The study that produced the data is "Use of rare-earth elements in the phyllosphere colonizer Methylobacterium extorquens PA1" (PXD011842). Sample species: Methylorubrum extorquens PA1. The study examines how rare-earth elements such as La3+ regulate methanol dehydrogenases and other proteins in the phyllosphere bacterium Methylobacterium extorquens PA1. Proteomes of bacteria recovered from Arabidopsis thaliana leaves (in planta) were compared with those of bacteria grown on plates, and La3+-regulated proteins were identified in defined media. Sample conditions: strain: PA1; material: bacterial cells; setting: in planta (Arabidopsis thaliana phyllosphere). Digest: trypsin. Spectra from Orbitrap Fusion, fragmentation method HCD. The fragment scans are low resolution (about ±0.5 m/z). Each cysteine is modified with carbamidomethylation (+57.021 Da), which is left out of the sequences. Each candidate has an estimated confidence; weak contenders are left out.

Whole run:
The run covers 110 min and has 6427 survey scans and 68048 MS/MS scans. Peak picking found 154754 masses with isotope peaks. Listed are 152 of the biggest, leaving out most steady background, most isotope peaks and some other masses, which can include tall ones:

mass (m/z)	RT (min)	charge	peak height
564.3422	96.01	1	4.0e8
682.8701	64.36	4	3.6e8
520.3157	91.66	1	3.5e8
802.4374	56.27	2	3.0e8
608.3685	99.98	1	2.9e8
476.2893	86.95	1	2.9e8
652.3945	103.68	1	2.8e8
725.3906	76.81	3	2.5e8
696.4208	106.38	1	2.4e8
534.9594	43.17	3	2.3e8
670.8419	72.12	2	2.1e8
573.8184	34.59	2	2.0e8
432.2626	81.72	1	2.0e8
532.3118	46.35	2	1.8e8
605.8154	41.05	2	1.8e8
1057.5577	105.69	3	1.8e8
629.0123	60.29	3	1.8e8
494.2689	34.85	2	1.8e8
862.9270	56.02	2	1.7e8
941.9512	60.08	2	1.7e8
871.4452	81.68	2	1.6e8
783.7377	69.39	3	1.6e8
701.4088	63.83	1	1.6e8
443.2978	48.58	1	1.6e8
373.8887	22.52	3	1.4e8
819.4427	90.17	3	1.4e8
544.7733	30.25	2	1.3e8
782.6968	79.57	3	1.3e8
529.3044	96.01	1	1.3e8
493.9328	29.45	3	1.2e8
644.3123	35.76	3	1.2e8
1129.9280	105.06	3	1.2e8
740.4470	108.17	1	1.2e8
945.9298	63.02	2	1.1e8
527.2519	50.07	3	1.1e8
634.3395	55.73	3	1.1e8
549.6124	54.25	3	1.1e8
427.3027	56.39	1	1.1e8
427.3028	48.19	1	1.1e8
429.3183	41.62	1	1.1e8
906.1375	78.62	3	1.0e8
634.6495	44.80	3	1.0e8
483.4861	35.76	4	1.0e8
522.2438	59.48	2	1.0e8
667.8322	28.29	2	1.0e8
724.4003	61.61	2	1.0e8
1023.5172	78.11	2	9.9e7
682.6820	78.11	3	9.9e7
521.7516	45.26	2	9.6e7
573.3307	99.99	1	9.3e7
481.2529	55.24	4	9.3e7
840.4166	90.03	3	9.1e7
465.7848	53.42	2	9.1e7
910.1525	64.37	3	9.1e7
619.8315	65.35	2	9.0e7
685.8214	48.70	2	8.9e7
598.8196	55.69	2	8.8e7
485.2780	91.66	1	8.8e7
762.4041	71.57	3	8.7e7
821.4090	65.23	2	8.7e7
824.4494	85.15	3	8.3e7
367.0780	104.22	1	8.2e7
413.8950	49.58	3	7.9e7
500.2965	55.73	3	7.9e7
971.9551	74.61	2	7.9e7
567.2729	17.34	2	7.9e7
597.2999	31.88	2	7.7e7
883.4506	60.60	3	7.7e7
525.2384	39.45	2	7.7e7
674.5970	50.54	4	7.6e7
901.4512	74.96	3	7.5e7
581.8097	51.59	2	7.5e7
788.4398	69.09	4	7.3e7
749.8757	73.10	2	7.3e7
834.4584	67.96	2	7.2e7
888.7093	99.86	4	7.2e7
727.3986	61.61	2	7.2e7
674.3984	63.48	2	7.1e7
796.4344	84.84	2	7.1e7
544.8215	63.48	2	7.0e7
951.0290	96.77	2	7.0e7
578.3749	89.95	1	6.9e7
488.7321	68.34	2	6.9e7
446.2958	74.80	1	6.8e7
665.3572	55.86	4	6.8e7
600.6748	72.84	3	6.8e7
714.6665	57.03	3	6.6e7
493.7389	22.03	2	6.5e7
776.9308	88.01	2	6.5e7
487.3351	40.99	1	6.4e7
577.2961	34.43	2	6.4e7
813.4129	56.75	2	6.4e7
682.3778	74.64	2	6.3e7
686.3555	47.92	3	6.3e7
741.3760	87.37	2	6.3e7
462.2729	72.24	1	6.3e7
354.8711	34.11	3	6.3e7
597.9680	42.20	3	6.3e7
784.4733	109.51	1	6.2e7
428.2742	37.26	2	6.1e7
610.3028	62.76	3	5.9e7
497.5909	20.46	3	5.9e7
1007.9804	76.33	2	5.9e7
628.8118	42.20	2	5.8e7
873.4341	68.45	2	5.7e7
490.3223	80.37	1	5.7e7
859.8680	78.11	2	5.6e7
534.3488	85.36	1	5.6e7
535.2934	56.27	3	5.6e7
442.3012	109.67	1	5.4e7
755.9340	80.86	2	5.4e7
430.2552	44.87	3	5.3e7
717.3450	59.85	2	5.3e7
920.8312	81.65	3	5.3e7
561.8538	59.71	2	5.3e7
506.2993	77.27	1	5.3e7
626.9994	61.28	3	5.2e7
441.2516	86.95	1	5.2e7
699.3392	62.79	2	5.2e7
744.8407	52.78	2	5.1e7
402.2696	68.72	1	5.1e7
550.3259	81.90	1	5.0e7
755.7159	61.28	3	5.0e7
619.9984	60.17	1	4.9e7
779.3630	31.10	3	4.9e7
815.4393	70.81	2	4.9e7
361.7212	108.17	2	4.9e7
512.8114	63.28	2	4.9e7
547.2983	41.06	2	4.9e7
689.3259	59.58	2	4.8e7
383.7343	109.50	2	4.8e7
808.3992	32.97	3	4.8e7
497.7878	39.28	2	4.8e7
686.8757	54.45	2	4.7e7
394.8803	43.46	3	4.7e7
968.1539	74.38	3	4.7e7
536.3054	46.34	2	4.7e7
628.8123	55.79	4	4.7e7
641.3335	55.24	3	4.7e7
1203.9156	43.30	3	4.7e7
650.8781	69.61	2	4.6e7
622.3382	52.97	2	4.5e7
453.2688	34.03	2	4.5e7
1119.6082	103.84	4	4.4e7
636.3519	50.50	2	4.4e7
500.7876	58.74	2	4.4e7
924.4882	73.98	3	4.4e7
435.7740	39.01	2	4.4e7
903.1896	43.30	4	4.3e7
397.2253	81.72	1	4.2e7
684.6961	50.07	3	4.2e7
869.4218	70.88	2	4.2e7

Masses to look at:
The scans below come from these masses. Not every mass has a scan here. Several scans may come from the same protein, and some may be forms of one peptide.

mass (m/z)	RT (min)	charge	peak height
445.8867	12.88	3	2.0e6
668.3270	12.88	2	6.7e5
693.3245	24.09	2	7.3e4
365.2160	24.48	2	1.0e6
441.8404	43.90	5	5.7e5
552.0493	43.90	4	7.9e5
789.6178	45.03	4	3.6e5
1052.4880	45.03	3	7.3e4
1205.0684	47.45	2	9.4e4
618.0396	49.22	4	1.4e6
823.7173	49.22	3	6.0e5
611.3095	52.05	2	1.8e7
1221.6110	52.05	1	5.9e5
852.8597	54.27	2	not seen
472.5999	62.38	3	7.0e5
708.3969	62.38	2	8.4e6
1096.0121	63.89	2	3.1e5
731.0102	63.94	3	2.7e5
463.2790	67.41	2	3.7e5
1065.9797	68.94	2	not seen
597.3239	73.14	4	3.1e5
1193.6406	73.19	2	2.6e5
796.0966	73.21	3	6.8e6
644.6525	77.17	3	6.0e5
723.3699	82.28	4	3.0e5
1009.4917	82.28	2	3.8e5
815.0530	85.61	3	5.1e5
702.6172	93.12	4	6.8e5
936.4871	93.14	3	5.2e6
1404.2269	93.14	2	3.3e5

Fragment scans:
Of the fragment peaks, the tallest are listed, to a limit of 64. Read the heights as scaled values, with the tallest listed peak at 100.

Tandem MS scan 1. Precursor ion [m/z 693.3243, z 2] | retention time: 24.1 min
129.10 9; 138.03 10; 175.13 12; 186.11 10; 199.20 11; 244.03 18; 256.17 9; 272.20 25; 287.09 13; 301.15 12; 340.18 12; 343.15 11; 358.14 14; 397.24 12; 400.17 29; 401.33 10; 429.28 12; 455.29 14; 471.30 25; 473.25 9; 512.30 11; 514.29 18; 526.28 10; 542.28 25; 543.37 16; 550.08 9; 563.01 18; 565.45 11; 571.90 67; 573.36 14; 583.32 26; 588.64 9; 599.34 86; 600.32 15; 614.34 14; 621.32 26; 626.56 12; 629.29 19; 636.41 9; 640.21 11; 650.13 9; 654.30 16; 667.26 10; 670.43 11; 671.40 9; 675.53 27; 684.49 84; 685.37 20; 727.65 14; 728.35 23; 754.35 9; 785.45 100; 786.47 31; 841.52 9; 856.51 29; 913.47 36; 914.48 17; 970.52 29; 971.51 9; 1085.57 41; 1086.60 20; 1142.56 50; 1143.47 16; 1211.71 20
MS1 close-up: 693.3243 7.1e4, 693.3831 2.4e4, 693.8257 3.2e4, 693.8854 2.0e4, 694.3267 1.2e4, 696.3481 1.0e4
Matches: no peptide assigned

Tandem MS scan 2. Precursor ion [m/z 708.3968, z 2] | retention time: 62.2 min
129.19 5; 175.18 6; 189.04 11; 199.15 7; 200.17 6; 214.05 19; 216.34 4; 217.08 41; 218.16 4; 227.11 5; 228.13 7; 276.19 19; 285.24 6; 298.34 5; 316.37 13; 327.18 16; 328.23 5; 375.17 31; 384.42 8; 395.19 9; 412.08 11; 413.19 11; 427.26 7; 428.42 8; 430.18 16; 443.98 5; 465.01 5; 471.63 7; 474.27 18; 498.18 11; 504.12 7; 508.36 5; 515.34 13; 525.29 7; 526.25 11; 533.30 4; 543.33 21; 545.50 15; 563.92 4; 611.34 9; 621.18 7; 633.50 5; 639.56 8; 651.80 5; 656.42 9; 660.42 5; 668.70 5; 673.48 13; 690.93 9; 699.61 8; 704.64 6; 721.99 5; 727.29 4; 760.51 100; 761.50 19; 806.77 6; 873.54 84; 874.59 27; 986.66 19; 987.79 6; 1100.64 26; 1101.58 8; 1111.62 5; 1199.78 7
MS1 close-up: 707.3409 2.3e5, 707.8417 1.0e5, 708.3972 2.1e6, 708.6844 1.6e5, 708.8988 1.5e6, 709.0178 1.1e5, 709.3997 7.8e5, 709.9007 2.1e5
Matches:
- SEVNLLSQAVVTR 0.99
Peak labels:
129.19 5 none; 175.18 6 y1; 189.04 11 a2; 199.15 7 b2-H2O; 200.17 6 none; 214.05 19 none; 216.34 4 none; 217.08 41 b2; 218.16 4 none; 227.11 5 none; 228.13 7 none; 276.19 19 y2; 285.24 6 none; 298.34 5 none; 316.37 13 b3; 327.18 16 none; 328.23 5 none; 375.17 31 y3; 384.42 8 none; 395.19 9 none; 412.08 11 b4-H2O; 413.19 11 none; 427.26 7 none; 428.42 8 y8-H2O^2+; 430.18 16 b4; 443.98 5 none; 465.01 5 none; 471.63 7 none; 474.27 18 y4; 498.18 11 none; 504.12 7 none; 508.36 5 none; 515.34 13 a5; 525.29 7 b5-H2O; 526.25 11 b5-NH3; 533.30 4 none; 543.33 21 b5; 545.50 15 y5; 563.92 4 none; 611.34 9 none; 621.18 7 none; 633.50 5 none; 639.56 8 none; 651.80 5 none; 656.42 9 b6; 660.42 5 none; 668.70 5 none; 673.48 13 y6; 690.93 9 none; 699.61 8 prec-H2O^2+; 704.64 6 none; 721.99 5 none; 727.29 4 none; 760.51 100 y7; 761.50 19 y7 iso1; 806.77 6 none; 873.54 84 y8; 874.59 27 y8 iso1; 986.66 19 y9; 987.79 6 y9 iso1; 1100.64 26 y10; 1101.58 8 y10 iso1; 1111.62 5 none; 1199.78 7 y11

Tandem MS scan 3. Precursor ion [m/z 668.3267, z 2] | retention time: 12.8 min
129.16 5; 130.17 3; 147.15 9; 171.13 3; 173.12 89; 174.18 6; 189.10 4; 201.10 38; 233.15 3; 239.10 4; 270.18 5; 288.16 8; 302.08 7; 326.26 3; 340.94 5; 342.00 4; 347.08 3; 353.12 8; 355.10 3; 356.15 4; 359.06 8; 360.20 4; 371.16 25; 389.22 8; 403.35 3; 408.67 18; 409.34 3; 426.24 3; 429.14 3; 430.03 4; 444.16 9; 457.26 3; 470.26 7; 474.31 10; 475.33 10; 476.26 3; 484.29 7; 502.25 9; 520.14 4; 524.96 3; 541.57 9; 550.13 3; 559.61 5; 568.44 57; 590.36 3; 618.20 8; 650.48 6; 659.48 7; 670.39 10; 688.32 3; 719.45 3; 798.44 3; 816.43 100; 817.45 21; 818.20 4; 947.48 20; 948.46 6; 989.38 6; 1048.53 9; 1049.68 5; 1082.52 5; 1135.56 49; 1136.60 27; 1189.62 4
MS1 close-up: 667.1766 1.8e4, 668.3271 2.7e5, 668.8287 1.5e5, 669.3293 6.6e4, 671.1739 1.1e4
Matches:
- TVSTMPEDKAEK 0.99
Peak labels:
129.16 5 y1-H2O; 130.17 3 none; 147.15 9 y1; 171.13 3 none; 173.12 89 a2; 174.18 6 none; 189.10 4 none; 201.10 38 b2; 233.15 3 none; 239.10 4 none; 270.18 5 b3-H2O; 288.16 8 b3; 302.08 7 none; 326.26 3 none; 340.94 5 none; 342.00 4 none; 347.08 3 y3; 353.12 8 none; 355.10 3 none; 356.15 4 none; 359.06 8 none; 360.20 4 none; 371.16 25 b4-H2O; 389.22 8 b4; 403.35 3 none; 408.67 18 y7^2+; 409.34 3 none; 426.24 3 none; 429.14 3 none; 430.03 4 none; 444.16 9 none; 457.26 3 y4-H2O; 470.26 7 none; 474.31 10 y8^2+; 475.33 10 y4; 476.26 3 y4 iso1; 484.29 7 none; 502.25 9 b5-H2O; 520.14 4 b5; 524.96 3 y9^2+; 541.57 9 none; 550.13 3 none; 559.61 5 none; 568.44 57 y10^2+; 590.36 3 y5; 618.20 8 y11^2+; 650.48 6 none; 659.48 7 prec-H2O^2+; 670.39 10 none; 688.32 3 none; 719.45 3 y6; 798.44 3 y7-H2O; 816.43 100 y7; 817.45 21 y7 iso1; 818.20 4 none; 947.48 20 y8; 948.46 6 y8 iso1; 989.38 6 b9; 1048.53 9 y9; 1049.68 5 y9 iso1; 1082.52 5 none; 1135.56 49 y10; 1136.60 27 y10 iso1; 1189.62 4 b11

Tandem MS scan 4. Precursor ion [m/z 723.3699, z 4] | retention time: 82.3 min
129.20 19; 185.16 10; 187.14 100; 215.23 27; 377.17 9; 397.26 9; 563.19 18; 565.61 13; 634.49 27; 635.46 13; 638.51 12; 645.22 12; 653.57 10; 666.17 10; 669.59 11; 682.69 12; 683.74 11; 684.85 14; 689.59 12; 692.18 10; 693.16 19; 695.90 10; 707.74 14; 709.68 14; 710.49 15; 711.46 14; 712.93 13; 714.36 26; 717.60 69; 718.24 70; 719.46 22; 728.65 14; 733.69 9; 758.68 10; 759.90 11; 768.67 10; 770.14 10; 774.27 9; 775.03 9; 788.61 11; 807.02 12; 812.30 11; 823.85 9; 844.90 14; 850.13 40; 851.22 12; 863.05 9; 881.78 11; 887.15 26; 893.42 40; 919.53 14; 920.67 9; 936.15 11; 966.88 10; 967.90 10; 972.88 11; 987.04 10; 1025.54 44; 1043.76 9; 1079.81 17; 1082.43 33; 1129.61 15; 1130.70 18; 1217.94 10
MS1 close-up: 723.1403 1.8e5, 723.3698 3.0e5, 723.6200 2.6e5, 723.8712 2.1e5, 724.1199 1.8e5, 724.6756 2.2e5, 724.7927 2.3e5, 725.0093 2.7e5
Matches: no reliable match

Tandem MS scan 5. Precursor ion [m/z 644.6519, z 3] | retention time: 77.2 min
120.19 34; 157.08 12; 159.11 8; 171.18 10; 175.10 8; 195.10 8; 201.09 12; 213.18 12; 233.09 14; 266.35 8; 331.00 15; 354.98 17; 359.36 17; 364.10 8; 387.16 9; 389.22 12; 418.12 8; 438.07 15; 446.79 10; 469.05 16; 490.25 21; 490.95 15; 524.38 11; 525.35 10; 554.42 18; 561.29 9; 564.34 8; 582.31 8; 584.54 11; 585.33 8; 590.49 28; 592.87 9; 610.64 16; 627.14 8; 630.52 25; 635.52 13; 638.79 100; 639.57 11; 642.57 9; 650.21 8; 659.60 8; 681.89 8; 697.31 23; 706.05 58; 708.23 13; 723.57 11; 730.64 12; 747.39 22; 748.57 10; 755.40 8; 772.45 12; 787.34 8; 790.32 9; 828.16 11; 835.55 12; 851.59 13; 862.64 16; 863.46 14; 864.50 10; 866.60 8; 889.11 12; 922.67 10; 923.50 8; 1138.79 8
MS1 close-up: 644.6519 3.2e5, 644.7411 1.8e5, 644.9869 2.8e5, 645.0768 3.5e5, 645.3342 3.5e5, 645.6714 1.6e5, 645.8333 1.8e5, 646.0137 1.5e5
Matches:
- YPGGFPDANFNLDHLVR 0.90
Peak labels:
120.19 34 imm. F; 157.08 12 y1-H2O; 159.11 8 none; 171.18 10 none; 175.10 8 y1; 195.10 8 none; 201.09 12 none; 213.18 12 none; 233.09 14 a2; 266.35 8 none; 331.00 15 none; 354.98 17 none; 359.36 17 none; 364.10 8 none; 387.16 9 y3; 389.22 12 none; 418.12 8 none; 438.07 15 none; 446.79 10 none; 469.05 16 none; 490.25 21 none; 490.95 15 none; 524.38 11 y4; 525.35 10 none; 554.42 18 none; 561.29 9 none; 564.34 8 y9^2+; 582.31 8 none; 584.54 11 none; 585.33 8 none; 590.49 28 none; 592.87 9 none; 610.64 16 none; 627.14 8 none; 630.52 25 none; 635.52 13 none; 638.79 100 prec-H2O^3+; 639.57 11 none; 642.57 9 none; 650.21 8 none; 659.60 8 none; 681.89 8 none; 697.31 23 none; 706.05 58 y12^2+; 708.23 13 none; 723.57 11 none; 730.64 12 none; 747.39 22 none; 748.57 10 none; 755.40 8 none; 772.45 12 none; 787.34 8 b8-H2O; 790.32 9 none; 828.16 11 none; 835.55 12 none; 851.59 13 none; 862.64 16 none; 863.46 14 none; 864.50 10 none; 866.60 8 y7; 889.11 12 none; 922.67 10 none; 923.50 8 none; 1138.79 8 none

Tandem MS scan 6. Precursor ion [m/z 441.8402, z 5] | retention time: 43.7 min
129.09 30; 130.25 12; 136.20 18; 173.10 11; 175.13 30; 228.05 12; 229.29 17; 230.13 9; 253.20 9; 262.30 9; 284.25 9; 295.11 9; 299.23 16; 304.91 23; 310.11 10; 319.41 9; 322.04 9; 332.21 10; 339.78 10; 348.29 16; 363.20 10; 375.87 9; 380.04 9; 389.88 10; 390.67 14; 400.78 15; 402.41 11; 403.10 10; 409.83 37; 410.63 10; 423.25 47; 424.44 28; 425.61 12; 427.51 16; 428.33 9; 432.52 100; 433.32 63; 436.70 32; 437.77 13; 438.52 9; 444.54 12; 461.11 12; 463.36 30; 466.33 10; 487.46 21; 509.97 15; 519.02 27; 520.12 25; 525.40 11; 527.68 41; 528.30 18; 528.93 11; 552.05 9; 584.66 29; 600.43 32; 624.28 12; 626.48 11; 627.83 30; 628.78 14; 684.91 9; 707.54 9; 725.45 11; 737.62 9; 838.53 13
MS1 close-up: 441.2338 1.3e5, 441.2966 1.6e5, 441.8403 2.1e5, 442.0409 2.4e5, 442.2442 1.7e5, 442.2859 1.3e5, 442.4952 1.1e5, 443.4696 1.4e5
Matches:
- LDARPIATLSLEAQERHER 0.99
Peak labels:
129.09 30 none; 130.25 12 none; 136.20 18 none; 173.10 11 none; 175.13 30 y1; 228.05 12 none; 229.29 17 none; 230.13 9 none; 253.20 9 none; 262.30 9 none; 284.25 9 none; 295.11 9 none; 299.23 16 none; 304.91 23 none; 310.11 10 none; 319.41 9 none; 322.04 9 none; 332.21 10 none; 339.78 10 none; 348.29 16 none; 363.20 10 none; 375.87 9 none; 380.04 9 none; 389.88 10 none; 390.67 14 none; 400.78 15 none; 402.41 11 none; 403.10 10 none; 409.83 37 none; 410.63 10 none; 423.25 47 none; 424.44 28 none; 425.61 12 none; 427.51 16 none; 428.33 9 none; 432.52 100 none; 433.32 63 none; 436.70 32 none; 437.77 13 none; 438.52 9 prec-H2O^5+; 444.54 12 none; 461.11 12 none; 463.36 30 y7^2+; 466.33 10 none; 487.46 21 none; 509.97 15 none; 519.02 27 none; 520.12 25 none; 525.40 11 none; 527.68 41 y8^2+; 528.30 18 none; 528.93 11 none; 552.05 9 none; 584.66 29 none; 600.43 32 none; 624.28 12 none; 626.48 11 none; 627.83 30 y10^2+; 628.78 14 none; 684.91 9 none; 707.54 9 none; 725.45 11 none; 737.62 9 none; 838.53 13 b8

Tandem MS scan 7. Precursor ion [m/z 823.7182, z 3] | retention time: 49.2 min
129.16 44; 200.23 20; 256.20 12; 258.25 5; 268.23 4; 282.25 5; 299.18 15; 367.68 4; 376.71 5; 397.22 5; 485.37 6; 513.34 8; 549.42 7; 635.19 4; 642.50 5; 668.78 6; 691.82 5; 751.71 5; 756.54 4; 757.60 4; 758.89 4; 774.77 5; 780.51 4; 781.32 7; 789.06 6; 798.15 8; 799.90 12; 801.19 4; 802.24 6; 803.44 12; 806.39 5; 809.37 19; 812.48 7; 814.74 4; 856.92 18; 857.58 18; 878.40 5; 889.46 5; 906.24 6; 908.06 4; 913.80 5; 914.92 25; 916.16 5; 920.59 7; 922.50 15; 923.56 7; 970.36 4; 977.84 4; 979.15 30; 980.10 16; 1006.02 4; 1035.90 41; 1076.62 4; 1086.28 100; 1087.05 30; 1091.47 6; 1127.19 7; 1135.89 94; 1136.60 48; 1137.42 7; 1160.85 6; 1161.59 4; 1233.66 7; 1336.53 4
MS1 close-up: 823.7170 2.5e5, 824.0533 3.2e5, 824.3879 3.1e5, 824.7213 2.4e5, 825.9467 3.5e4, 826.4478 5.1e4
Matches:
- AKVTIEDGYRPSDDEPFMNER 0.99
Peak labels:
129.16 44 none; 200.23 20 b2; 256.20 12 none; 258.25 5 none; 268.23 4 none; 282.25 5 b3-NH3; 299.18 15 b3; 367.68 4 none; 376.71 5 none; 397.22 5 y6^2+; 485.37 6 none; 513.34 8 b5; 549.42 7 y4; 635.19 4 none; 642.50 5 b6; 668.78 6 y11^2+; 691.82 5 none; 751.71 5 none; 756.54 4 none; 757.60 4 none; 758.89 4 none; 774.77 5 none; 780.51 4 none; 781.32 7 none; 789.06 6 none; 798.15 8 none; 799.90 12 none; 801.19 4 none; 802.24 6 none; 803.44 12 none; 806.39 5 none; 809.37 19 none; 812.48 7 none; 814.74 4 none; 856.92 18 y14^2+; 857.58 18 none; 878.40 5 none; 889.46 5 none; 906.24 6 none; 908.06 4 none; 913.80 5 none; 914.92 25 none; 916.16 5 none; 920.59 7 none; 922.50 15 y7; 923.56 7 y7 iso1; 970.36 4 none; 977.84 4 none; 979.15 30 y16^2+; 980.10 16 none; 1006.02 4 none; 1035.90 41 y17^2+; 1076.62 4 none; 1086.28 100 y18^2+; 1087.05 30 none; 1091.47 6 none; 1127.19 7 none; 1135.89 94 y19^2+; 1136.60 48 none; 1137.42 7 none; 1160.85 6 none; 1161.59 4 none; 1233.66 7 none; 1336.53 4 y11

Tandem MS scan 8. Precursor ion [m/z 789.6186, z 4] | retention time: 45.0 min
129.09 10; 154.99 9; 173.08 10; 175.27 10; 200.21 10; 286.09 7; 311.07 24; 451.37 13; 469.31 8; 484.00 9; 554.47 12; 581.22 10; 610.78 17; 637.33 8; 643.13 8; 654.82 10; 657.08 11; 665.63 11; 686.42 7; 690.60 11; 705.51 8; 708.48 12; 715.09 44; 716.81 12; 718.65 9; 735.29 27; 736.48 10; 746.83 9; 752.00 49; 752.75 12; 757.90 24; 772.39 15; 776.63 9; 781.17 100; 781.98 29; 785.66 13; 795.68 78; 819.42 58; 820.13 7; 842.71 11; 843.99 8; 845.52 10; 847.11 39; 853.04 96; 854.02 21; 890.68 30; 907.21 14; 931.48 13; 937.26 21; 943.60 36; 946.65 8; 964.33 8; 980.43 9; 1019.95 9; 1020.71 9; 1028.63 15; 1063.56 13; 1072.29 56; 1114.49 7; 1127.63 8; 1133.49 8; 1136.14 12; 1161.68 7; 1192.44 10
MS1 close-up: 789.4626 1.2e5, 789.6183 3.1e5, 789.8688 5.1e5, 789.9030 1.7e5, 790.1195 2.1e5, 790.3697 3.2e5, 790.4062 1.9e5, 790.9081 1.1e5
Matches:
- EAQGTLTALQSENENHPDIADRASSETDR 0.99
Peak labels:
129.09 10 none; 154.99 9 none; 173.08 10 a2; 175.27 10 y1; 200.21 10 none; 286.09 7 none; 311.07 24 b3-H2O; 451.37 13 none; 469.31 8 none; 484.00 9 none; 554.47 12 y10^2+; 581.22 10 none; 610.78 17 y11^2+; 637.33 8 none; 643.13 8 y17^3+; 654.82 10 none; 657.08 11 none; 665.63 11 none; 686.42 7 y18^3+; 690.60 11 none; 705.51 8 none; 708.48 12 none; 715.09 44 y19^3+; 716.81 12 y13^2+; 718.65 9 none; 735.29 27 none; 736.48 10 none; 746.83 9 none; 752.00 49 none; 752.75 12 none; 757.90 24 y20^3+; 772.39 15 b8; 776.63 9 none; 781.17 100 none; 781.98 29 none; 785.66 13 none; 795.68 78 y21^3+; 819.42 58 y22^3+; 820.13 7 none; 842.71 11 y15^2+; 843.99 8 none; 845.52 10 none; 847.11 39 none; 853.04 96 y23^3+; 854.02 21 none; 890.68 30 y24^3+; 907.21 14 y16^2+; 931.48 13 none; 937.26 21 none; 943.60 36 y26^3+; 946.65 8 none; 964.33 8 y17^2+; 980.43 9 none; 1019.95 9 none; 1020.71 9 none; 1028.63 15 y18^2+; 1063.56 13 none; 1072.29 56 y19^2+; 1114.49 7 none; 1127.63 8 none; 1133.49 8 none; 1136.14 12 y20^2+; 1161.68 7 none; 1192.44 10 y21^2+

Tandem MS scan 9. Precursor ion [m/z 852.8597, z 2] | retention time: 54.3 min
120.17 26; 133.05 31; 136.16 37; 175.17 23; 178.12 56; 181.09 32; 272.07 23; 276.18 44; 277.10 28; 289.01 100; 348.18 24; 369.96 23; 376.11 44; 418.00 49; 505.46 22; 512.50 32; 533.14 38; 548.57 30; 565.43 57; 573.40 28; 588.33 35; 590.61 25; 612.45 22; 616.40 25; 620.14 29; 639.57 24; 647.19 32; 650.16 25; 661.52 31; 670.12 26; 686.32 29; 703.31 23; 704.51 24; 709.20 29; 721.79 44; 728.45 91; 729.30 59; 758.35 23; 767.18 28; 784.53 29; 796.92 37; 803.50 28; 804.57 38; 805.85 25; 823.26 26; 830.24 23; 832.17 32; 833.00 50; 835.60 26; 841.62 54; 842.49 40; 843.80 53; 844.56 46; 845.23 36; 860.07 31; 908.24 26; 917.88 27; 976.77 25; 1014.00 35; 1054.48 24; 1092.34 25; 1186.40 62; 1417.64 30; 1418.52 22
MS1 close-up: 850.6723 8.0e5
Matches:
- CQSCDNVLYFENR 0.99
Peak labels:
120.17 26 imm. F; 133.05 31 a1; 136.16 37 imm. Y; 175.17 23 y1; 178.12 56 none; 181.09 32 none; 272.07 23 b2-NH3; 276.18 44 none; 277.10 28 none; 289.01 100 b2 or y2; 348.18 24 a3; 369.96 23 none; 376.11 44 b3; 418.00 49 y3; 505.46 22 none; 512.50 32 none; 533.14 38 none; 548.57 30 none; 565.43 57 y4; 573.40 28 none; 588.33 35 none; 590.61 25 none; 612.45 22 none; 616.40 25 none; 620.14 29 none; 639.57 24 none; 647.19 32 none; 650.16 25 none; 661.52 31 none; 670.12 26 none; 686.32 29 none; 703.31 23 none; 704.51 24 none; 709.20 29 none; 721.79 44 none; 728.45 91 y5; 729.30 59 none; 758.35 23 none; 767.18 28 none; 784.53 29 none; 796.92 37 none; 803.50 28 none; 804.57 38 none; 805.85 25 none; 823.26 26 none; 830.24 23 none; 832.17 32 none; 833.00 50 none; 835.60 26 none; 841.62 54 y6; 842.49 40 none; 843.80 53 prec-H2O^2+; 844.56 46 none; 845.23 36 none; 860.07 31 none; 908.24 26 none; 917.88 27 none; 976.77 25 none; 1014.00 35 none; 1054.48 24 y8; 1092.34 25 none; 1186.40 62 none; 1417.64 30 none; 1418.52 22 none

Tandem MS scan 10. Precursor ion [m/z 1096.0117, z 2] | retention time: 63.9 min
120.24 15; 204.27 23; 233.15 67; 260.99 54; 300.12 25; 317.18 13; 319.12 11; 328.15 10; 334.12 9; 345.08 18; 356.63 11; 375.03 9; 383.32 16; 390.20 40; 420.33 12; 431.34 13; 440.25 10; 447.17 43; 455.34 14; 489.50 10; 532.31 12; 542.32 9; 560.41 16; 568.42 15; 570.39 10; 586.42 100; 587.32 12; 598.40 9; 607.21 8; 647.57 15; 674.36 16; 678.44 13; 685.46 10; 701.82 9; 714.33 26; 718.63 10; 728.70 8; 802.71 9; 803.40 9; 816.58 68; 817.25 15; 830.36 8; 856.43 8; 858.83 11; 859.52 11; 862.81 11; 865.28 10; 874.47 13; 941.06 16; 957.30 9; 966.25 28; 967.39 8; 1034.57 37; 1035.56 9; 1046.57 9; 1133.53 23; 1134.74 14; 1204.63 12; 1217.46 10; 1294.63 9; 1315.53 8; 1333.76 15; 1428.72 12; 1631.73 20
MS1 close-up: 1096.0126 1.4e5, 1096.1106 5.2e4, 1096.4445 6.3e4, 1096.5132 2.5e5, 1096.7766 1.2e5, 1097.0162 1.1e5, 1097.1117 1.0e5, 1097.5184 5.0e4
Matches:
- FIIGEPSDQAVCCGAPVADGK 0.99
Peak labels:
120.24 15 none; 204.27 23 y2; 233.15 67 a2; 260.99 54 b2; 300.12 25 none; 317.18 13 none; 319.12 11 y3; 328.15 10 none; 334.12 9 none; 345.08 18 none; 356.63 11 none; 375.03 9 none; 383.32 16 none; 390.20 40 y4; 420.33 12 none; 431.34 13 b4; 440.25 10 none; 447.17 43 none; 455.34 14 none; 489.50 10 y5; 532.31 12 a5; 542.32 9 b5-H2O; 560.41 16 b5; 568.42 15 y6-H2O; 570.39 10 none; 586.42 100 y6; 587.32 12 y6 iso1; 598.40 9 none; 607.21 8 none; 647.57 15 none; 674.36 16 none; 678.44 13 none; 685.46 10 none; 701.82 9 none; 714.33 26 y8; 718.63 10 none; 728.70 8 none; 802.71 9 none; 803.40 9 none; 816.58 68 y16^2+; 817.25 15 none; 830.36 8 none; 856.43 8 y9-H2O; 858.83 11 none; 859.52 11 b8; 862.81 11 none; 865.28 10 none; 874.47 13 y9; 941.06 16 none; 957.30 9 none; 966.25 28 y19^2+; 967.39 8 none; 1034.57 37 y10; 1035.56 9 y10 iso1; 1046.57 9 none; 1133.53 23 y11; 1134.74 14 none; 1204.63 12 y12; 1217.46 10 none; 1294.63 9 none; 1315.53 8 y13-NH3; 1333.76 15 none; 1428.72 12 none; 1631.73 20 y16

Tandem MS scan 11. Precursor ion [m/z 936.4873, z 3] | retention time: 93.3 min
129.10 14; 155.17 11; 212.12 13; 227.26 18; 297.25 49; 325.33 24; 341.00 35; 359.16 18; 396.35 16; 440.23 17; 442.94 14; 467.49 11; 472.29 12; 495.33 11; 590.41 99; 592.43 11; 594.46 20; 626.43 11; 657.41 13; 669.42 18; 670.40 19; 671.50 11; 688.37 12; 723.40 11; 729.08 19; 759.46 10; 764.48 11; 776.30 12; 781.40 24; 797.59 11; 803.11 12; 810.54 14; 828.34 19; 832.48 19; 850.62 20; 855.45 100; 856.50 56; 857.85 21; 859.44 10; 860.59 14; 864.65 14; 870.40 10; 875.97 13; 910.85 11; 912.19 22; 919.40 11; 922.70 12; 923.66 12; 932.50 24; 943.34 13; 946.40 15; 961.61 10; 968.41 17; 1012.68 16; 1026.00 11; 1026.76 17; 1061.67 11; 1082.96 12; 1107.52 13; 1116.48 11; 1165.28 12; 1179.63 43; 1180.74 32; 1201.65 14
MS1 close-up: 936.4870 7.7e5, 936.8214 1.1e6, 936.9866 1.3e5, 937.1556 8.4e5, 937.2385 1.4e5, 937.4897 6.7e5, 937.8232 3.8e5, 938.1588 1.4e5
Matches:
- LLNMLTLAAASDQTGGAPGGLPGGMPTPAK 0.90
Peak labels:
129.10 14 y1-H2O; 155.17 11 none; 212.12 13 none; 227.26 18 b2; 297.25 49 y3-H2O; 325.33 24 none; 341.00 35 b3; 359.16 18 none; 396.35 16 none; 440.23 17 none; 442.94 14 none; 467.49 11 none; 472.29 12 b4; 495.33 11 y5-H2O; 590.41 99 y13^2+; 592.43 11 none; 594.46 20 none; 626.43 11 none; 657.41 13 none; 669.42 18 b6-NH3; 670.40 19 none; 671.50 11 none; 688.37 12 none; 723.40 11 none; 729.08 19 none; 759.46 10 none; 764.48 11 none; 776.30 12 none; 781.40 24 b7-H2O; 797.59 11 y18^2+; 803.11 12 none; 810.54 14 none; 828.34 19 none; 832.48 19 none; 850.62 20 none; 855.45 100 y9; 856.50 56 y9 iso1; 857.85 21 none; 859.44 10 none; 860.59 14 none; 864.65 14 none; 870.40 10 b8; 875.97 13 none; 910.85 11 none; 912.19 22 none; 919.40 11 none; 922.70 12 none; 923.66 12 none; 932.50 24 none; 943.34 13 none; 946.40 15 none; 961.61 10 none; 968.41 17 y10; 1012.68 16 b10; 1026.00 11 none; 1026.76 17 none; 1061.67 11 y24^2+; 1082.96 12 none; 1107.52 13 none; 1116.48 11 none; 1165.28 12 none; 1179.63 43 y13; 1180.74 32 y13 iso1; 1201.65 14 none

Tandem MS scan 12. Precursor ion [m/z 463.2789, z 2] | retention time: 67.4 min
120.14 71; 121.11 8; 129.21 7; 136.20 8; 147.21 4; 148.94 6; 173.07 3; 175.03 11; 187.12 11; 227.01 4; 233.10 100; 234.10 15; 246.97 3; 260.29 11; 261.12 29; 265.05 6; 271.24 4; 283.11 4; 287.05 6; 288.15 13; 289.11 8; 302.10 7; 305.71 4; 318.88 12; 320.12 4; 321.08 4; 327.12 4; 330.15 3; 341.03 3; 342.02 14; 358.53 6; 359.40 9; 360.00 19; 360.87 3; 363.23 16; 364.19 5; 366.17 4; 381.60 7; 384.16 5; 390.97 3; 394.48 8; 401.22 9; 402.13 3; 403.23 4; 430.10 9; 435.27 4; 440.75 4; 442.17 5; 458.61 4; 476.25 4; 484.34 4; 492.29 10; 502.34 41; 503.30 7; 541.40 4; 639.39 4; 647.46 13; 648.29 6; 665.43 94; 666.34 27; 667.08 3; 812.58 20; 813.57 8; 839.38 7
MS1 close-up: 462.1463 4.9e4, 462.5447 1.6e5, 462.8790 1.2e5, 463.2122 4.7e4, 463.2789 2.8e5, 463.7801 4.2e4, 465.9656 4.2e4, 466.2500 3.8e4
Matches:
- LFYTLLR 0.99
Peak labels:
120.14 71 imm. F; 121.11 8 none; 129.21 7 none; 136.20 8 none; 147.21 4 none; 148.94 6 none; 173.07 3 none; 175.03 11 y1; 187.12 11 none; 227.01 4 none; 233.10 100 a2; 234.10 15 none; 246.97 3 none; 260.29 11 none; 261.12 29 b2; 265.05 6 none; 271.24 4 y2-NH3; 283.11 4 none; 287.05 6 none; 288.15 13 y2; 289.11 8 none; 302.10 7 none; 305.71 4 none; 318.88 12 none; 320.12 4 none; 321.08 4 none; 327.12 4 none; 330.15 3 none; 341.03 3 none; 342.02 14 none; 358.53 6 none; 359.40 9 none; 360.00 19 none; 360.87 3 none; 363.23 16 none; 364.19 5 none; 366.17 4 none; 381.60 7 none; 384.16 5 none; 390.97 3 none; 394.48 8 none; 401.22 9 y3; 402.13 3 y3 iso1; 403.23 4 none; 430.10 9 none; 435.27 4 none; 440.75 4 none; 442.17 5 none; 458.61 4 none; 476.25 4 none; 484.34 4 y4-H2O; 492.29 10 none; 502.34 41 y4; 503.30 7 y4 iso1; 541.40 4 none; 639.39 4 none; 647.46 13 none; 648.29 6 none; 665.43 94 y5; 666.34 27 y5 iso1; 667.08 3 none; 812.58 20 y6; 813.57 8 y6 iso1; 839.38 7 none

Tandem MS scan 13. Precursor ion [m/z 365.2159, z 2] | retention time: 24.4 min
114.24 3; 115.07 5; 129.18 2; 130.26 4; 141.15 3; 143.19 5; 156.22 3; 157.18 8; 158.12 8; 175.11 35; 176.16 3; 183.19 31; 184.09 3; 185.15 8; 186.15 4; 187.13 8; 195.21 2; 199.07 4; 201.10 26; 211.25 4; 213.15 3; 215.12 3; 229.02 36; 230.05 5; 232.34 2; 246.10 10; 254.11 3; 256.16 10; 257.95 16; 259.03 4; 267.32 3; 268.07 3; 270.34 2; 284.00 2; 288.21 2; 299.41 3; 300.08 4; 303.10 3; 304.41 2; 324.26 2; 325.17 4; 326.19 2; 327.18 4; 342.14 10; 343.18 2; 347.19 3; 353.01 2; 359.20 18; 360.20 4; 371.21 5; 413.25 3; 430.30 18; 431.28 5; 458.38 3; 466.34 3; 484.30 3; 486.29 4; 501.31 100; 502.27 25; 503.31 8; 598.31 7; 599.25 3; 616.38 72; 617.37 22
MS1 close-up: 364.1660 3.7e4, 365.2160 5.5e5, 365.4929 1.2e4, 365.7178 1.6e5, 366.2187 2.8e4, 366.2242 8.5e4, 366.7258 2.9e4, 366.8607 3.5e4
Matches:
- IDAALAR 0.45
- LDAAIAR 0.45
- LDAALAR 0.10
Peak labels, taking the likeliest candidate:
114.24 3 none; 115.07 5 none; 129.18 2 none; 130.26 4 none; 141.15 3 none; 143.19 5 none; 156.22 3 none; 157.18 8 y1-H2O; 158.12 8 none; 175.11 35 y1; 176.16 3 none; 183.19 31 none; 184.09 3 none; 185.15 8 none; 186.15 4 none; 187.13 8 none; 195.21 2 none; 199.07 4 none; 201.10 26 a2; 211.25 4 none; 213.15 3 none; 215.12 3 none; 229.02 36 b2; 230.05 5 none; 232.34 2 none; 246.10 10 y2; 254.11 3 none; 256.16 10 none; 257.95 16 none; 259.03 4 none; 267.32 3 none; 268.07 3 none; 270.34 2 none; 284.00 2 none; 288.21 2 none; 299.41 3 none; 300.08 4 b3; 303.10 3 none; 304.41 2 none; 324.26 2 none; 325.17 4 none; 326.19 2 none; 327.18 4 none; 342.14 10 y3-NH3; 343.18 2 none; 347.19 3 none; 353.01 2 none; 359.20 18 y3; 360.20 4 y3 iso1; 371.21 5 b4; 413.25 3 y4-NH3; 430.30 18 y4; 431.28 5 y4 iso1; 458.38 3 none; 466.34 3 b5-H2O; 484.30 3 none; 486.29 4 none; 501.31 100 y5; 502.27 25 y5 iso1; 503.31 8 none; 598.31 7 y6-H2O; 599.25 3 none; 616.38 72 y6; 617.37 22 y6 iso1

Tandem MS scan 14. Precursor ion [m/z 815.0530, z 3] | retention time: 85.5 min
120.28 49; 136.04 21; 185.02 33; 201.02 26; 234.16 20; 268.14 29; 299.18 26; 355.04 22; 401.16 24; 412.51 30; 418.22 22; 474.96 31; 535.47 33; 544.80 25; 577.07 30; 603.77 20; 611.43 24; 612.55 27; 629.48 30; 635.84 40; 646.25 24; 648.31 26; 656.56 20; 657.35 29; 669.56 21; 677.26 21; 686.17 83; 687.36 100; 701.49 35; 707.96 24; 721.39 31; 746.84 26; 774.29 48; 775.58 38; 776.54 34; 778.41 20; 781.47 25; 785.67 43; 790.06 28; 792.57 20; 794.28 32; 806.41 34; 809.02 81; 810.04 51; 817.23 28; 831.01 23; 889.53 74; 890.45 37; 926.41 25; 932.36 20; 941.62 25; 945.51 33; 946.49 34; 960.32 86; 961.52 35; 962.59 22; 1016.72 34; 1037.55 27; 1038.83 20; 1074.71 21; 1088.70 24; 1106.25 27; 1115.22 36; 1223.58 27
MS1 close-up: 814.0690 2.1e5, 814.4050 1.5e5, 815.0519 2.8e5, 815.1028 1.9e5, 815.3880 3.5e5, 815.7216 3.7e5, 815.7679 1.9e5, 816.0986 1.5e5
Matches:
- AEDPEHGLIFNFLADSPDSSGPK 0.90
Peak labels:
120.28 49 imm. F; 136.04 21 none; 185.02 33 none; 201.02 26 b2; 234.16 20 none; 268.14 29 none; 299.18 26 none; 355.04 22 none; 401.16 24 none; 412.51 30 none; 418.22 22 none; 474.96 31 y5; 535.47 33 none; 544.80 25 none; 577.07 30 none; 603.77 20 none; 611.43 24 none; 612.55 27 b11^2+; 629.48 30 none; 635.84 40 none; 646.25 24 none; 648.31 26 none; 656.56 20 none; 657.35 29 none; 669.56 21 none; 677.26 21 none; 686.17 83 b12^2+; 687.36 100 y7; 701.49 35 none; 707.96 24 none; 721.39 31 none; 746.84 26 none; 774.29 48 y8; 775.58 38 none; 776.54 34 none; 778.41 20 none; 781.47 25 none; 785.67 43 none; 790.06 28 none; 792.57 20 none; 794.28 32 none; 806.41 34 none; 809.02 81 prec-H2O^3+; 810.04 51 none; 817.23 28 none; 831.01 23 none; 889.53 74 y9; 890.45 37 y9 iso1; 926.41 25 none; 932.36 20 none; 941.62 25 none; 945.51 33 none; 946.49 34 none; 960.32 86 y10; 961.52 35 none; 962.59 22 none; 1016.72 34 none; 1037.55 27 none; 1038.83 20 none; 1074.71 21 none; 1088.70 24 none; 1106.25 27 none; 1115.22 36 none; 1223.58 27 b11

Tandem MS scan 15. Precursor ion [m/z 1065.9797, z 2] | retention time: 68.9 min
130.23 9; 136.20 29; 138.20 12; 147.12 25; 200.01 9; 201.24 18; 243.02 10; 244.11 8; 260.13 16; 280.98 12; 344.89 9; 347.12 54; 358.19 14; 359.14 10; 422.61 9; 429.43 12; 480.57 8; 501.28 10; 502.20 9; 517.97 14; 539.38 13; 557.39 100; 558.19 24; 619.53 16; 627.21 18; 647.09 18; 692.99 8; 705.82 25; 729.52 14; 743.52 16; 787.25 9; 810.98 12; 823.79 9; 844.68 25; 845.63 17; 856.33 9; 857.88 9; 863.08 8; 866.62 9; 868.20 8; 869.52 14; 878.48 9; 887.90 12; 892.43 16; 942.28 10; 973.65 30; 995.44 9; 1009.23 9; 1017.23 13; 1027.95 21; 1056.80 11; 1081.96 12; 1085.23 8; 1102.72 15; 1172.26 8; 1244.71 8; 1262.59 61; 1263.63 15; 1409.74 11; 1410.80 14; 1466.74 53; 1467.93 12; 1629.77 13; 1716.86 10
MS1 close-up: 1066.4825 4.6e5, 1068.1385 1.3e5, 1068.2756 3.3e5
Matches:
- LEDGSYGFCEETGEPISLK 0.99
Peak labels:
130.23 9 none; 136.20 29 imm. Y; 138.20 12 none; 147.12 25 y1; 200.01 9 none; 201.24 18 none; 243.02 10 b2; 244.11 8 none; 260.13 16 y2; 280.98 12 none; 344.89 9 none; 347.12 54 y3; 358.19 14 b3; 359.14 10 none; 422.61 9 none; 429.43 12 none; 480.57 8 none; 501.28 10 none; 502.20 9 none; 517.97 14 none; 539.38 13 y5-H2O; 557.39 100 y5; 558.19 24 y5 iso1; 619.53 16 none; 627.21 18 none; 647.09 18 none; 692.99 8 none; 705.82 25 none; 729.52 14 none; 743.52 16 y7; 787.25 9 none; 810.98 12 none; 823.79 9 none; 844.68 25 y8; 845.63 17 y8 iso1; 856.33 9 none; 857.88 9 none; 863.08 8 none; 866.62 9 none; 868.20 8 none; 869.52 14 b8; 878.48 9 none; 887.90 12 none; 892.43 16 none; 942.28 10 none; 973.65 30 y9; 995.44 9 none; 1009.23 9 none; 1017.23 13 none; 1027.95 21 none; 1056.80 11 none; 1081.96 12 none; 1085.23 8 none; 1102.72 15 y10; 1172.26 8 none; 1244.71 8 y11-H2O; 1262.59 61 y11; 1263.63 15 y11 iso1; 1409.74 11 y12; 1410.80 14 none; 1466.74 53 y13; 1467.93 12 y13 iso1; 1629.77 13 y14; 1716.86 10 y15

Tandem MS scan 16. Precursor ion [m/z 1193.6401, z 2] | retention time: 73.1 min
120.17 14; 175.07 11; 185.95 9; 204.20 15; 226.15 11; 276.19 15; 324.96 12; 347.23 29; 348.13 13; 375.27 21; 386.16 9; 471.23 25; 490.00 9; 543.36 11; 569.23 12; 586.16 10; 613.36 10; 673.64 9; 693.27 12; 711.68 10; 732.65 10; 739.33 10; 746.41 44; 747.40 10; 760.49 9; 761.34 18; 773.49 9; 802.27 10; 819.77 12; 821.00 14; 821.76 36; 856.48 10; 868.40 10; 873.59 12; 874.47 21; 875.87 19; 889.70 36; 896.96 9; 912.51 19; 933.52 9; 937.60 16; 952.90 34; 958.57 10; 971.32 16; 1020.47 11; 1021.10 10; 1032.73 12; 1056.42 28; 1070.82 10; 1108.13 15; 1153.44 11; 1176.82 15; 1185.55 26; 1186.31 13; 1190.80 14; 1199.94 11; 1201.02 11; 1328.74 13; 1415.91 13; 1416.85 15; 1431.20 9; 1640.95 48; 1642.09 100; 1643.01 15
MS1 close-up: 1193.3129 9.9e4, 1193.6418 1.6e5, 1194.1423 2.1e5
Compared with scan 2, the neutral mass is about 970.49 Da heavier. The peaks in common include scan 2's y1, y3, y7 and y8.
Matches:
- FQAVNADPKSEVNLLSQAVVTR 0.99
Peak labels:
120.17 14 none; 175.07 11 y1; 185.95 9 none; 204.20 15 none; 226.15 11 none; 276.19 15 b2 or y2; 324.96 12 none; 347.23 29 b3; 348.13 13 none; 375.27 21 y3; 386.16 9 none; 471.23 25 none; 490.00 9 none; 543.36 11 b5-NH3; 569.23 12 none; 586.16 10 none; 613.36 10 b6-H2O; 673.64 9 none; 693.27 12 none; 711.68 10 none; 732.65 10 none; 739.33 10 none; 746.41 44 b7; 747.40 10 b7 iso1; 760.49 9 y7; 761.34 18 none; 773.49 9 none; 802.27 10 none; 819.77 12 none; 821.00 14 y15^2+; 821.76 36 none; 856.48 10 y8-NH3; 868.40 10 none; 873.59 12 y8; 874.47 21 none; 875.87 19 none; 889.70 36 none; 896.96 9 none; 912.51 19 none; 933.52 9 none; 937.60 16 none; 952.90 34 none; 958.57 10 none; 971.32 16 y18^2+; 1020.47 11 none; 1021.10 10 none; 1032.73 12 none; 1056.42 28 none; 1070.82 10 none; 1108.13 15 none; 1153.44 11 none; 1176.82 15 none; 1185.55 26 none; 1186.31 13 none; 1190.80 14 none; 1199.94 11 none; 1201.02 11 none; 1328.74 13 y12; 1415.91 13 y13; 1416.85 15 none; 1431.20 9 none; 1640.95 48 y15; 1642.09 100 none; 1643.01 15 none

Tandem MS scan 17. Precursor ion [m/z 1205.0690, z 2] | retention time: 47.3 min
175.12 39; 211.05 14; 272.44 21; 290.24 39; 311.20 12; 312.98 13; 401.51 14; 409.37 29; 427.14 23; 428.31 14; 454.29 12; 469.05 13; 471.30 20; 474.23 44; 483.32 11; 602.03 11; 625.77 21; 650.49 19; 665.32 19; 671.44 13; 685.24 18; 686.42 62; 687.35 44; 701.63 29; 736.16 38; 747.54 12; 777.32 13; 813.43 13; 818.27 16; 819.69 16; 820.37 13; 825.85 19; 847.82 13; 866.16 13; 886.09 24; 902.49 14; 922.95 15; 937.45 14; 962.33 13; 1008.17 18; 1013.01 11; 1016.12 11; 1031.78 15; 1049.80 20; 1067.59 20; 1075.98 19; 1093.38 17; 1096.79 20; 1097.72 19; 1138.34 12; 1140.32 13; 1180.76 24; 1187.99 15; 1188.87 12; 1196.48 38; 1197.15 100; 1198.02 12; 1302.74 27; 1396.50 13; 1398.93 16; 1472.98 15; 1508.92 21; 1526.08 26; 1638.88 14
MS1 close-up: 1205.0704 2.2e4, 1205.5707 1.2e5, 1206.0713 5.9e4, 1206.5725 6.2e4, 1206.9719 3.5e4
Matches:
- EAQGTLTALQSENENHPDIADR 0.99
Peak labels:
175.12 39 y1; 211.05 14 none; 272.44 21 none; 290.24 39 y2; 311.20 12 b3-H2O; 312.98 13 none; 401.51 14 none; 409.37 29 none; 427.14 23 none; 428.31 14 none; 454.29 12 none; 469.05 13 none; 471.30 20 none; 474.23 44 y4; 483.32 11 none; 602.03 11 none; 625.77 21 none; 650.49 19 none; 665.32 19 none; 671.44 13 none; 685.24 18 none; 686.42 62 y6; 687.35 44 none; 701.63 29 b7; 736.16 38 none; 747.54 12 none; 777.32 13 none; 813.43 13 none; 818.27 16 none; 819.69 16 y14^2+; 820.37 13 none; 825.85 19 none; 847.82 13 none; 866.16 13 none; 886.09 24 none; 902.49 14 none; 922.95 15 none; 937.45 14 y8; 962.33 13 y17^2+; 1008.17 18 none; 1013.01 11 none; 1016.12 11 none; 1031.78 15 none; 1049.80 20 none; 1067.59 20 none; 1075.98 19 none; 1093.38 17 none; 1096.79 20 none; 1097.72 19 none; 1138.34 12 none; 1140.32 13 none; 1180.76 24 y10; 1187.99 15 none; 1188.87 12 none; 1196.48 38 prec-H2O^2+; 1197.15 100 none; 1198.02 12 none; 1302.74 27 none; 1396.50 13 y12; 1398.93 16 none; 1472.98 15 none; 1508.92 21 none; 1526.08 26 none; 1638.88 14 none

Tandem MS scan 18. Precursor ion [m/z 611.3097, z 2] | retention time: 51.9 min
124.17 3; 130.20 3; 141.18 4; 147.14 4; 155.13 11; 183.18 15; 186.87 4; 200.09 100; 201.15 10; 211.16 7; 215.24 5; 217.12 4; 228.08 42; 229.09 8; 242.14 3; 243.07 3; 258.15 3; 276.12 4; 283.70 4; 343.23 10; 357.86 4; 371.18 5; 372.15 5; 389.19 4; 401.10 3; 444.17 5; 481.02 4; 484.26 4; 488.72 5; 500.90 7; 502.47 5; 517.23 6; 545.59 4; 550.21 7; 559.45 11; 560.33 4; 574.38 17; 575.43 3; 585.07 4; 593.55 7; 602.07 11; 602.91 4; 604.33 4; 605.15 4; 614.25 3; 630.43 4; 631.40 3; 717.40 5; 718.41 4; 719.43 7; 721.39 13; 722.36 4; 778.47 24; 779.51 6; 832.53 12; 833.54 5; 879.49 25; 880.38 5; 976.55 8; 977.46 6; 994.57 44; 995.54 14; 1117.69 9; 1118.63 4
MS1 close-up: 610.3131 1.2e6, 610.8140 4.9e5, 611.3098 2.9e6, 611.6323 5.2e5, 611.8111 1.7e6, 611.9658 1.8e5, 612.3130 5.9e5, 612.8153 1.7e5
Matches:
- NLDTGFGGALEK 0.99
Peak labels:
124.17 3 none; 130.20 3 y1-NH3; 141.18 4 none; 147.14 4 y1; 155.13 11 none; 183.18 15 none; 186.87 4 none; 200.09 100 a2; 201.15 10 none; 211.16 7 b2-NH3; 215.24 5 none; 217.12 4 none; 228.08 42 b2; 229.09 8 none; 242.14 3 none; 243.07 3 none; 258.15 3 y2-H2O; 276.12 4 y2; 283.70 4 none; 343.23 10 b3; 357.86 4 none; 371.18 5 y3-H2O; 372.15 5 none; 389.19 4 y3; 401.10 3 none; 444.17 5 b4; 481.02 4 none; 484.26 4 b5-NH3; 488.72 5 none; 500.90 7 none; 502.47 5 none; 517.23 6 y5; 545.59 4 none; 550.21 7 none; 559.45 11 none; 560.33 4 none; 574.38 17 y6; 575.43 3 y6 iso1; 585.07 4 none; 593.55 7 none; 602.07 11 prec-H2O^2+; 602.91 4 none; 604.33 4 none; 605.15 4 none; 614.25 3 none; 630.43 4 none; 631.40 3 none; 717.40 5 none; 718.41 4 none; 719.43 7 none; 721.39 13 y7; 722.36 4 y7 iso1; 778.47 24 y8; 779.51 6 y8 iso1; 832.53 12 none; 833.54 5 none; 879.49 25 y9; 880.38 5 y9 iso1; 976.55 8 y10-H2O; 977.46 6 none; 994.57 44 y10; 995.54 14 y10 iso1; 1117.69 9 none; 1118.63 4 none

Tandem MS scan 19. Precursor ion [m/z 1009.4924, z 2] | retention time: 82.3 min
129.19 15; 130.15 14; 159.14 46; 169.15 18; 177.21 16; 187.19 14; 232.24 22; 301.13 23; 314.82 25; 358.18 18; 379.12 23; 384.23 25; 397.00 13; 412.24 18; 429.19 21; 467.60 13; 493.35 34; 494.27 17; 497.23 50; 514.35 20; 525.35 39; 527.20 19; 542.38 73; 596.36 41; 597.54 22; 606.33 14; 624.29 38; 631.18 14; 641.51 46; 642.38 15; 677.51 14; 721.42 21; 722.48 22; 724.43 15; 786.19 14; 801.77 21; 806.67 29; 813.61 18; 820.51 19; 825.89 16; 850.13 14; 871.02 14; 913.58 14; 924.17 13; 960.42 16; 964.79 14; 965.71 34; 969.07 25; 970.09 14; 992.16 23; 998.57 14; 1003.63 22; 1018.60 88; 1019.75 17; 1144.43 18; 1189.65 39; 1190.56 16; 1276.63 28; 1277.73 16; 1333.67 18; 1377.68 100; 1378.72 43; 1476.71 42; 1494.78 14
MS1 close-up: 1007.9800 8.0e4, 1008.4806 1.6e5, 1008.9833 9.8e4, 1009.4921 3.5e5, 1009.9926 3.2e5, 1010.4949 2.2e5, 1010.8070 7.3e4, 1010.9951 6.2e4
Matches:
- AGWNLVTSGNPDEALNFGR 0.99
Peak labels:
129.19 15 b2; 130.15 14 none; 159.14 46 imm. W; 169.15 18 none; 177.21 16 none; 187.19 14 none; 232.24 22 y2; 301.13 23 none; 314.82 25 none; 358.18 18 none; 379.12 23 none; 384.23 25 none; 397.00 13 none; 412.24 18 b4-NH3; 429.19 21 b4; 467.60 13 none; 493.35 34 y4; 494.27 17 none; 497.23 50 none; 514.35 20 a5; 525.35 39 b5-NH3; 527.20 19 none; 542.38 73 b5; 596.36 41 none; 597.54 22 none; 606.33 14 y5; 624.29 38 none; 631.18 14 none; 641.51 46 b6; 642.38 15 b6 iso1; 677.51 14 y6; 721.42 21 none; 722.48 22 none; 724.43 15 b7-H2O; 786.19 14 none; 801.77 21 none; 806.67 29 none; 813.61 18 none; 820.51 19 none; 825.89 16 none; 850.13 14 none; 871.02 14 none; 913.58 14 none; 924.17 13 none; 960.42 16 none; 964.79 14 none; 965.71 34 none; 969.07 25 none; 970.09 14 none; 992.16 23 none; 998.57 14 none; 1003.63 22 none; 1018.60 88 y9; 1019.75 17 y9 iso1; 1144.43 18 none; 1189.65 39 y11; 1190.56 16 y11 iso1; 1276.63 28 y12; 1277.73 16 y12 iso1; 1333.67 18 none; 1377.68 100 y13; 1378.72 43 y13 iso1; 1476.71 42 y14; 1494.78 14 none

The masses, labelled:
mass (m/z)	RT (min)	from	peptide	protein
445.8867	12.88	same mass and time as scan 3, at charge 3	TVSTMPEDKAEK	DUF2059 domain-containing protein (A0A1S1NYZ1)
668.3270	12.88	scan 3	TVSTMPEDKAEK	DUF2059 domain-containing protein (A0A1S1NYZ1)
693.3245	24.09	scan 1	unassigned	-
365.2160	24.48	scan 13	IDAALAR (I or L uncertain)	dksA
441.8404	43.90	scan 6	LDARPIATLSLEAQERHER	dksA
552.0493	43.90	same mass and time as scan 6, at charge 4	LDARPIATLSLEAQERHER	dksA
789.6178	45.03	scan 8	EAQGTLTALQSENENHPDIADRASSETDR	dksA
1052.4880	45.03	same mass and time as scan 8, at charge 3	EAQGTLTALQSENENHPDIADRASSETDR	dksA
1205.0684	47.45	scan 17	EAQGTLTALQSENENHPDIADR	dksA
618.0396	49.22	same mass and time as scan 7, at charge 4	AKVTIEDGYRPSDDEPFMNER	dksA
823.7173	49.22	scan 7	AKVTIEDGYRPSDDEPFMNER	dksA
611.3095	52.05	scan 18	NLDTGFGGALEK	DUF2059 domain-containing protein (A0A1S1NYZ1)
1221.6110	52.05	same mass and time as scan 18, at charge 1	NLDTGFGGALEK	DUF2059 domain-containing protein (A0A1S1NYZ1)
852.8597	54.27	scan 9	CQSCDNVLYFENR	Zinc-ribbon domain-containing protein (A0A2N9ARC5)
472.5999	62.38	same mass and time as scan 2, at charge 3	SEVNLLSQAVVTR	DUF2059 domain-containing protein (A0A1S1NYZ1)
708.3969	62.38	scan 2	SEVNLLSQAVVTR	DUF2059 domain-containing protein (A0A1S1NYZ1)
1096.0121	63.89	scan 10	FIIGEPSDQAVCCGAPVADGK	GcrA cell cycle regulator (A0A1S1PBN2)
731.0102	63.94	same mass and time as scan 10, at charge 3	FIIGEPSDQAVCCGAPVADGK	GcrA cell cycle regulator (A0A1S1PBN2)
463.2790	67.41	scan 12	LFYTLLR	Zinc-ribbon domain-containing protein (A0A2N9ARC5)
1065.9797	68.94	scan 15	LEDGSYGFCEETGEPISLK	dksA
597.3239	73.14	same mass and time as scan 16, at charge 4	FQAVNADPKSEVNLLSQAVVTR	DUF2059 domain-containing protein (A0A1S1NYZ1)
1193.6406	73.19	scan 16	FQAVNADPKSEVNLLSQAVVTR	DUF2059 domain-containing protein (A0A1S1NYZ1)
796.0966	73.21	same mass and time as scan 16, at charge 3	FQAVNADPKSEVNLLSQAVVTR	DUF2059 domain-containing protein (A0A1S1NYZ1)
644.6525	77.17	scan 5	YPGGFPDANFNLDHLVR	LLM class flavin-dependent oxidoreductase (A0AAX3W9R9)
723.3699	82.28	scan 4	unassigned	-
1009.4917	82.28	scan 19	AGWNLVTSGNPDEALNFGR	LLM class flavin-dependent oxidoreductase (A0AAX3W9R9)
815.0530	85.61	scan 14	AEDPEHGLIFNFLADSPDSSGPK	Zinc-ribbon domain-containing protein (A0A2N9ARC5)
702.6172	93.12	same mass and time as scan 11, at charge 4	LLNMLTLAAASDQTGGAPGGLPGGMPTPAK	DUF2059 domain-containing protein (A0A1S1NYZ1)
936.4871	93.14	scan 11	LLNMLTLAAASDQTGGAPGGLPGGMPTPAK	DUF2059 domain-containing protein (A0A1S1NYZ1)
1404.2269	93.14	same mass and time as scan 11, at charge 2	LLNMLTLAAASDQTGGAPGGLPGGMPTPAK	DUF2059 domain-containing protein (A0A1S1NYZ1)

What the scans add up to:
- Scans 2, 3, 11, 16 and 18: 5 peptides of DUF2059 domain-containing protein (BK022_15545, A0A1S1NYZ1, Methylorubrum extorquens). These scans cover residues 43-66 and 114-165 of its 165 residues.
- Scans 5 and 19: 2 peptides of LLM class flavin-dependent oxidoreductase (KEC54_17265, A0AAX3W9R9, Methylorubrum extorquens). These scans cover residues 26-42 and 127-145 of its 444 residues.
- Scans 6, 7, 8, 13, 15 and 17: 6 peptides of RNA polymerase-binding transcription factor DksA (dksA, A0A1S1P8R3, Methylorubrum extorquens). These scans cover residues 2-22, 41-69, 86-111 and 113-131 of its 139 residues.
- Scans 9, 12 and 14: 3 peptides of Zinc-ribbon domain-containing protein (TK0001_3289, A0A2N9ARC5, Methylorubrum extorquens). These scans cover residues 11-23, 117-123 and 132-154 of its 358 residues.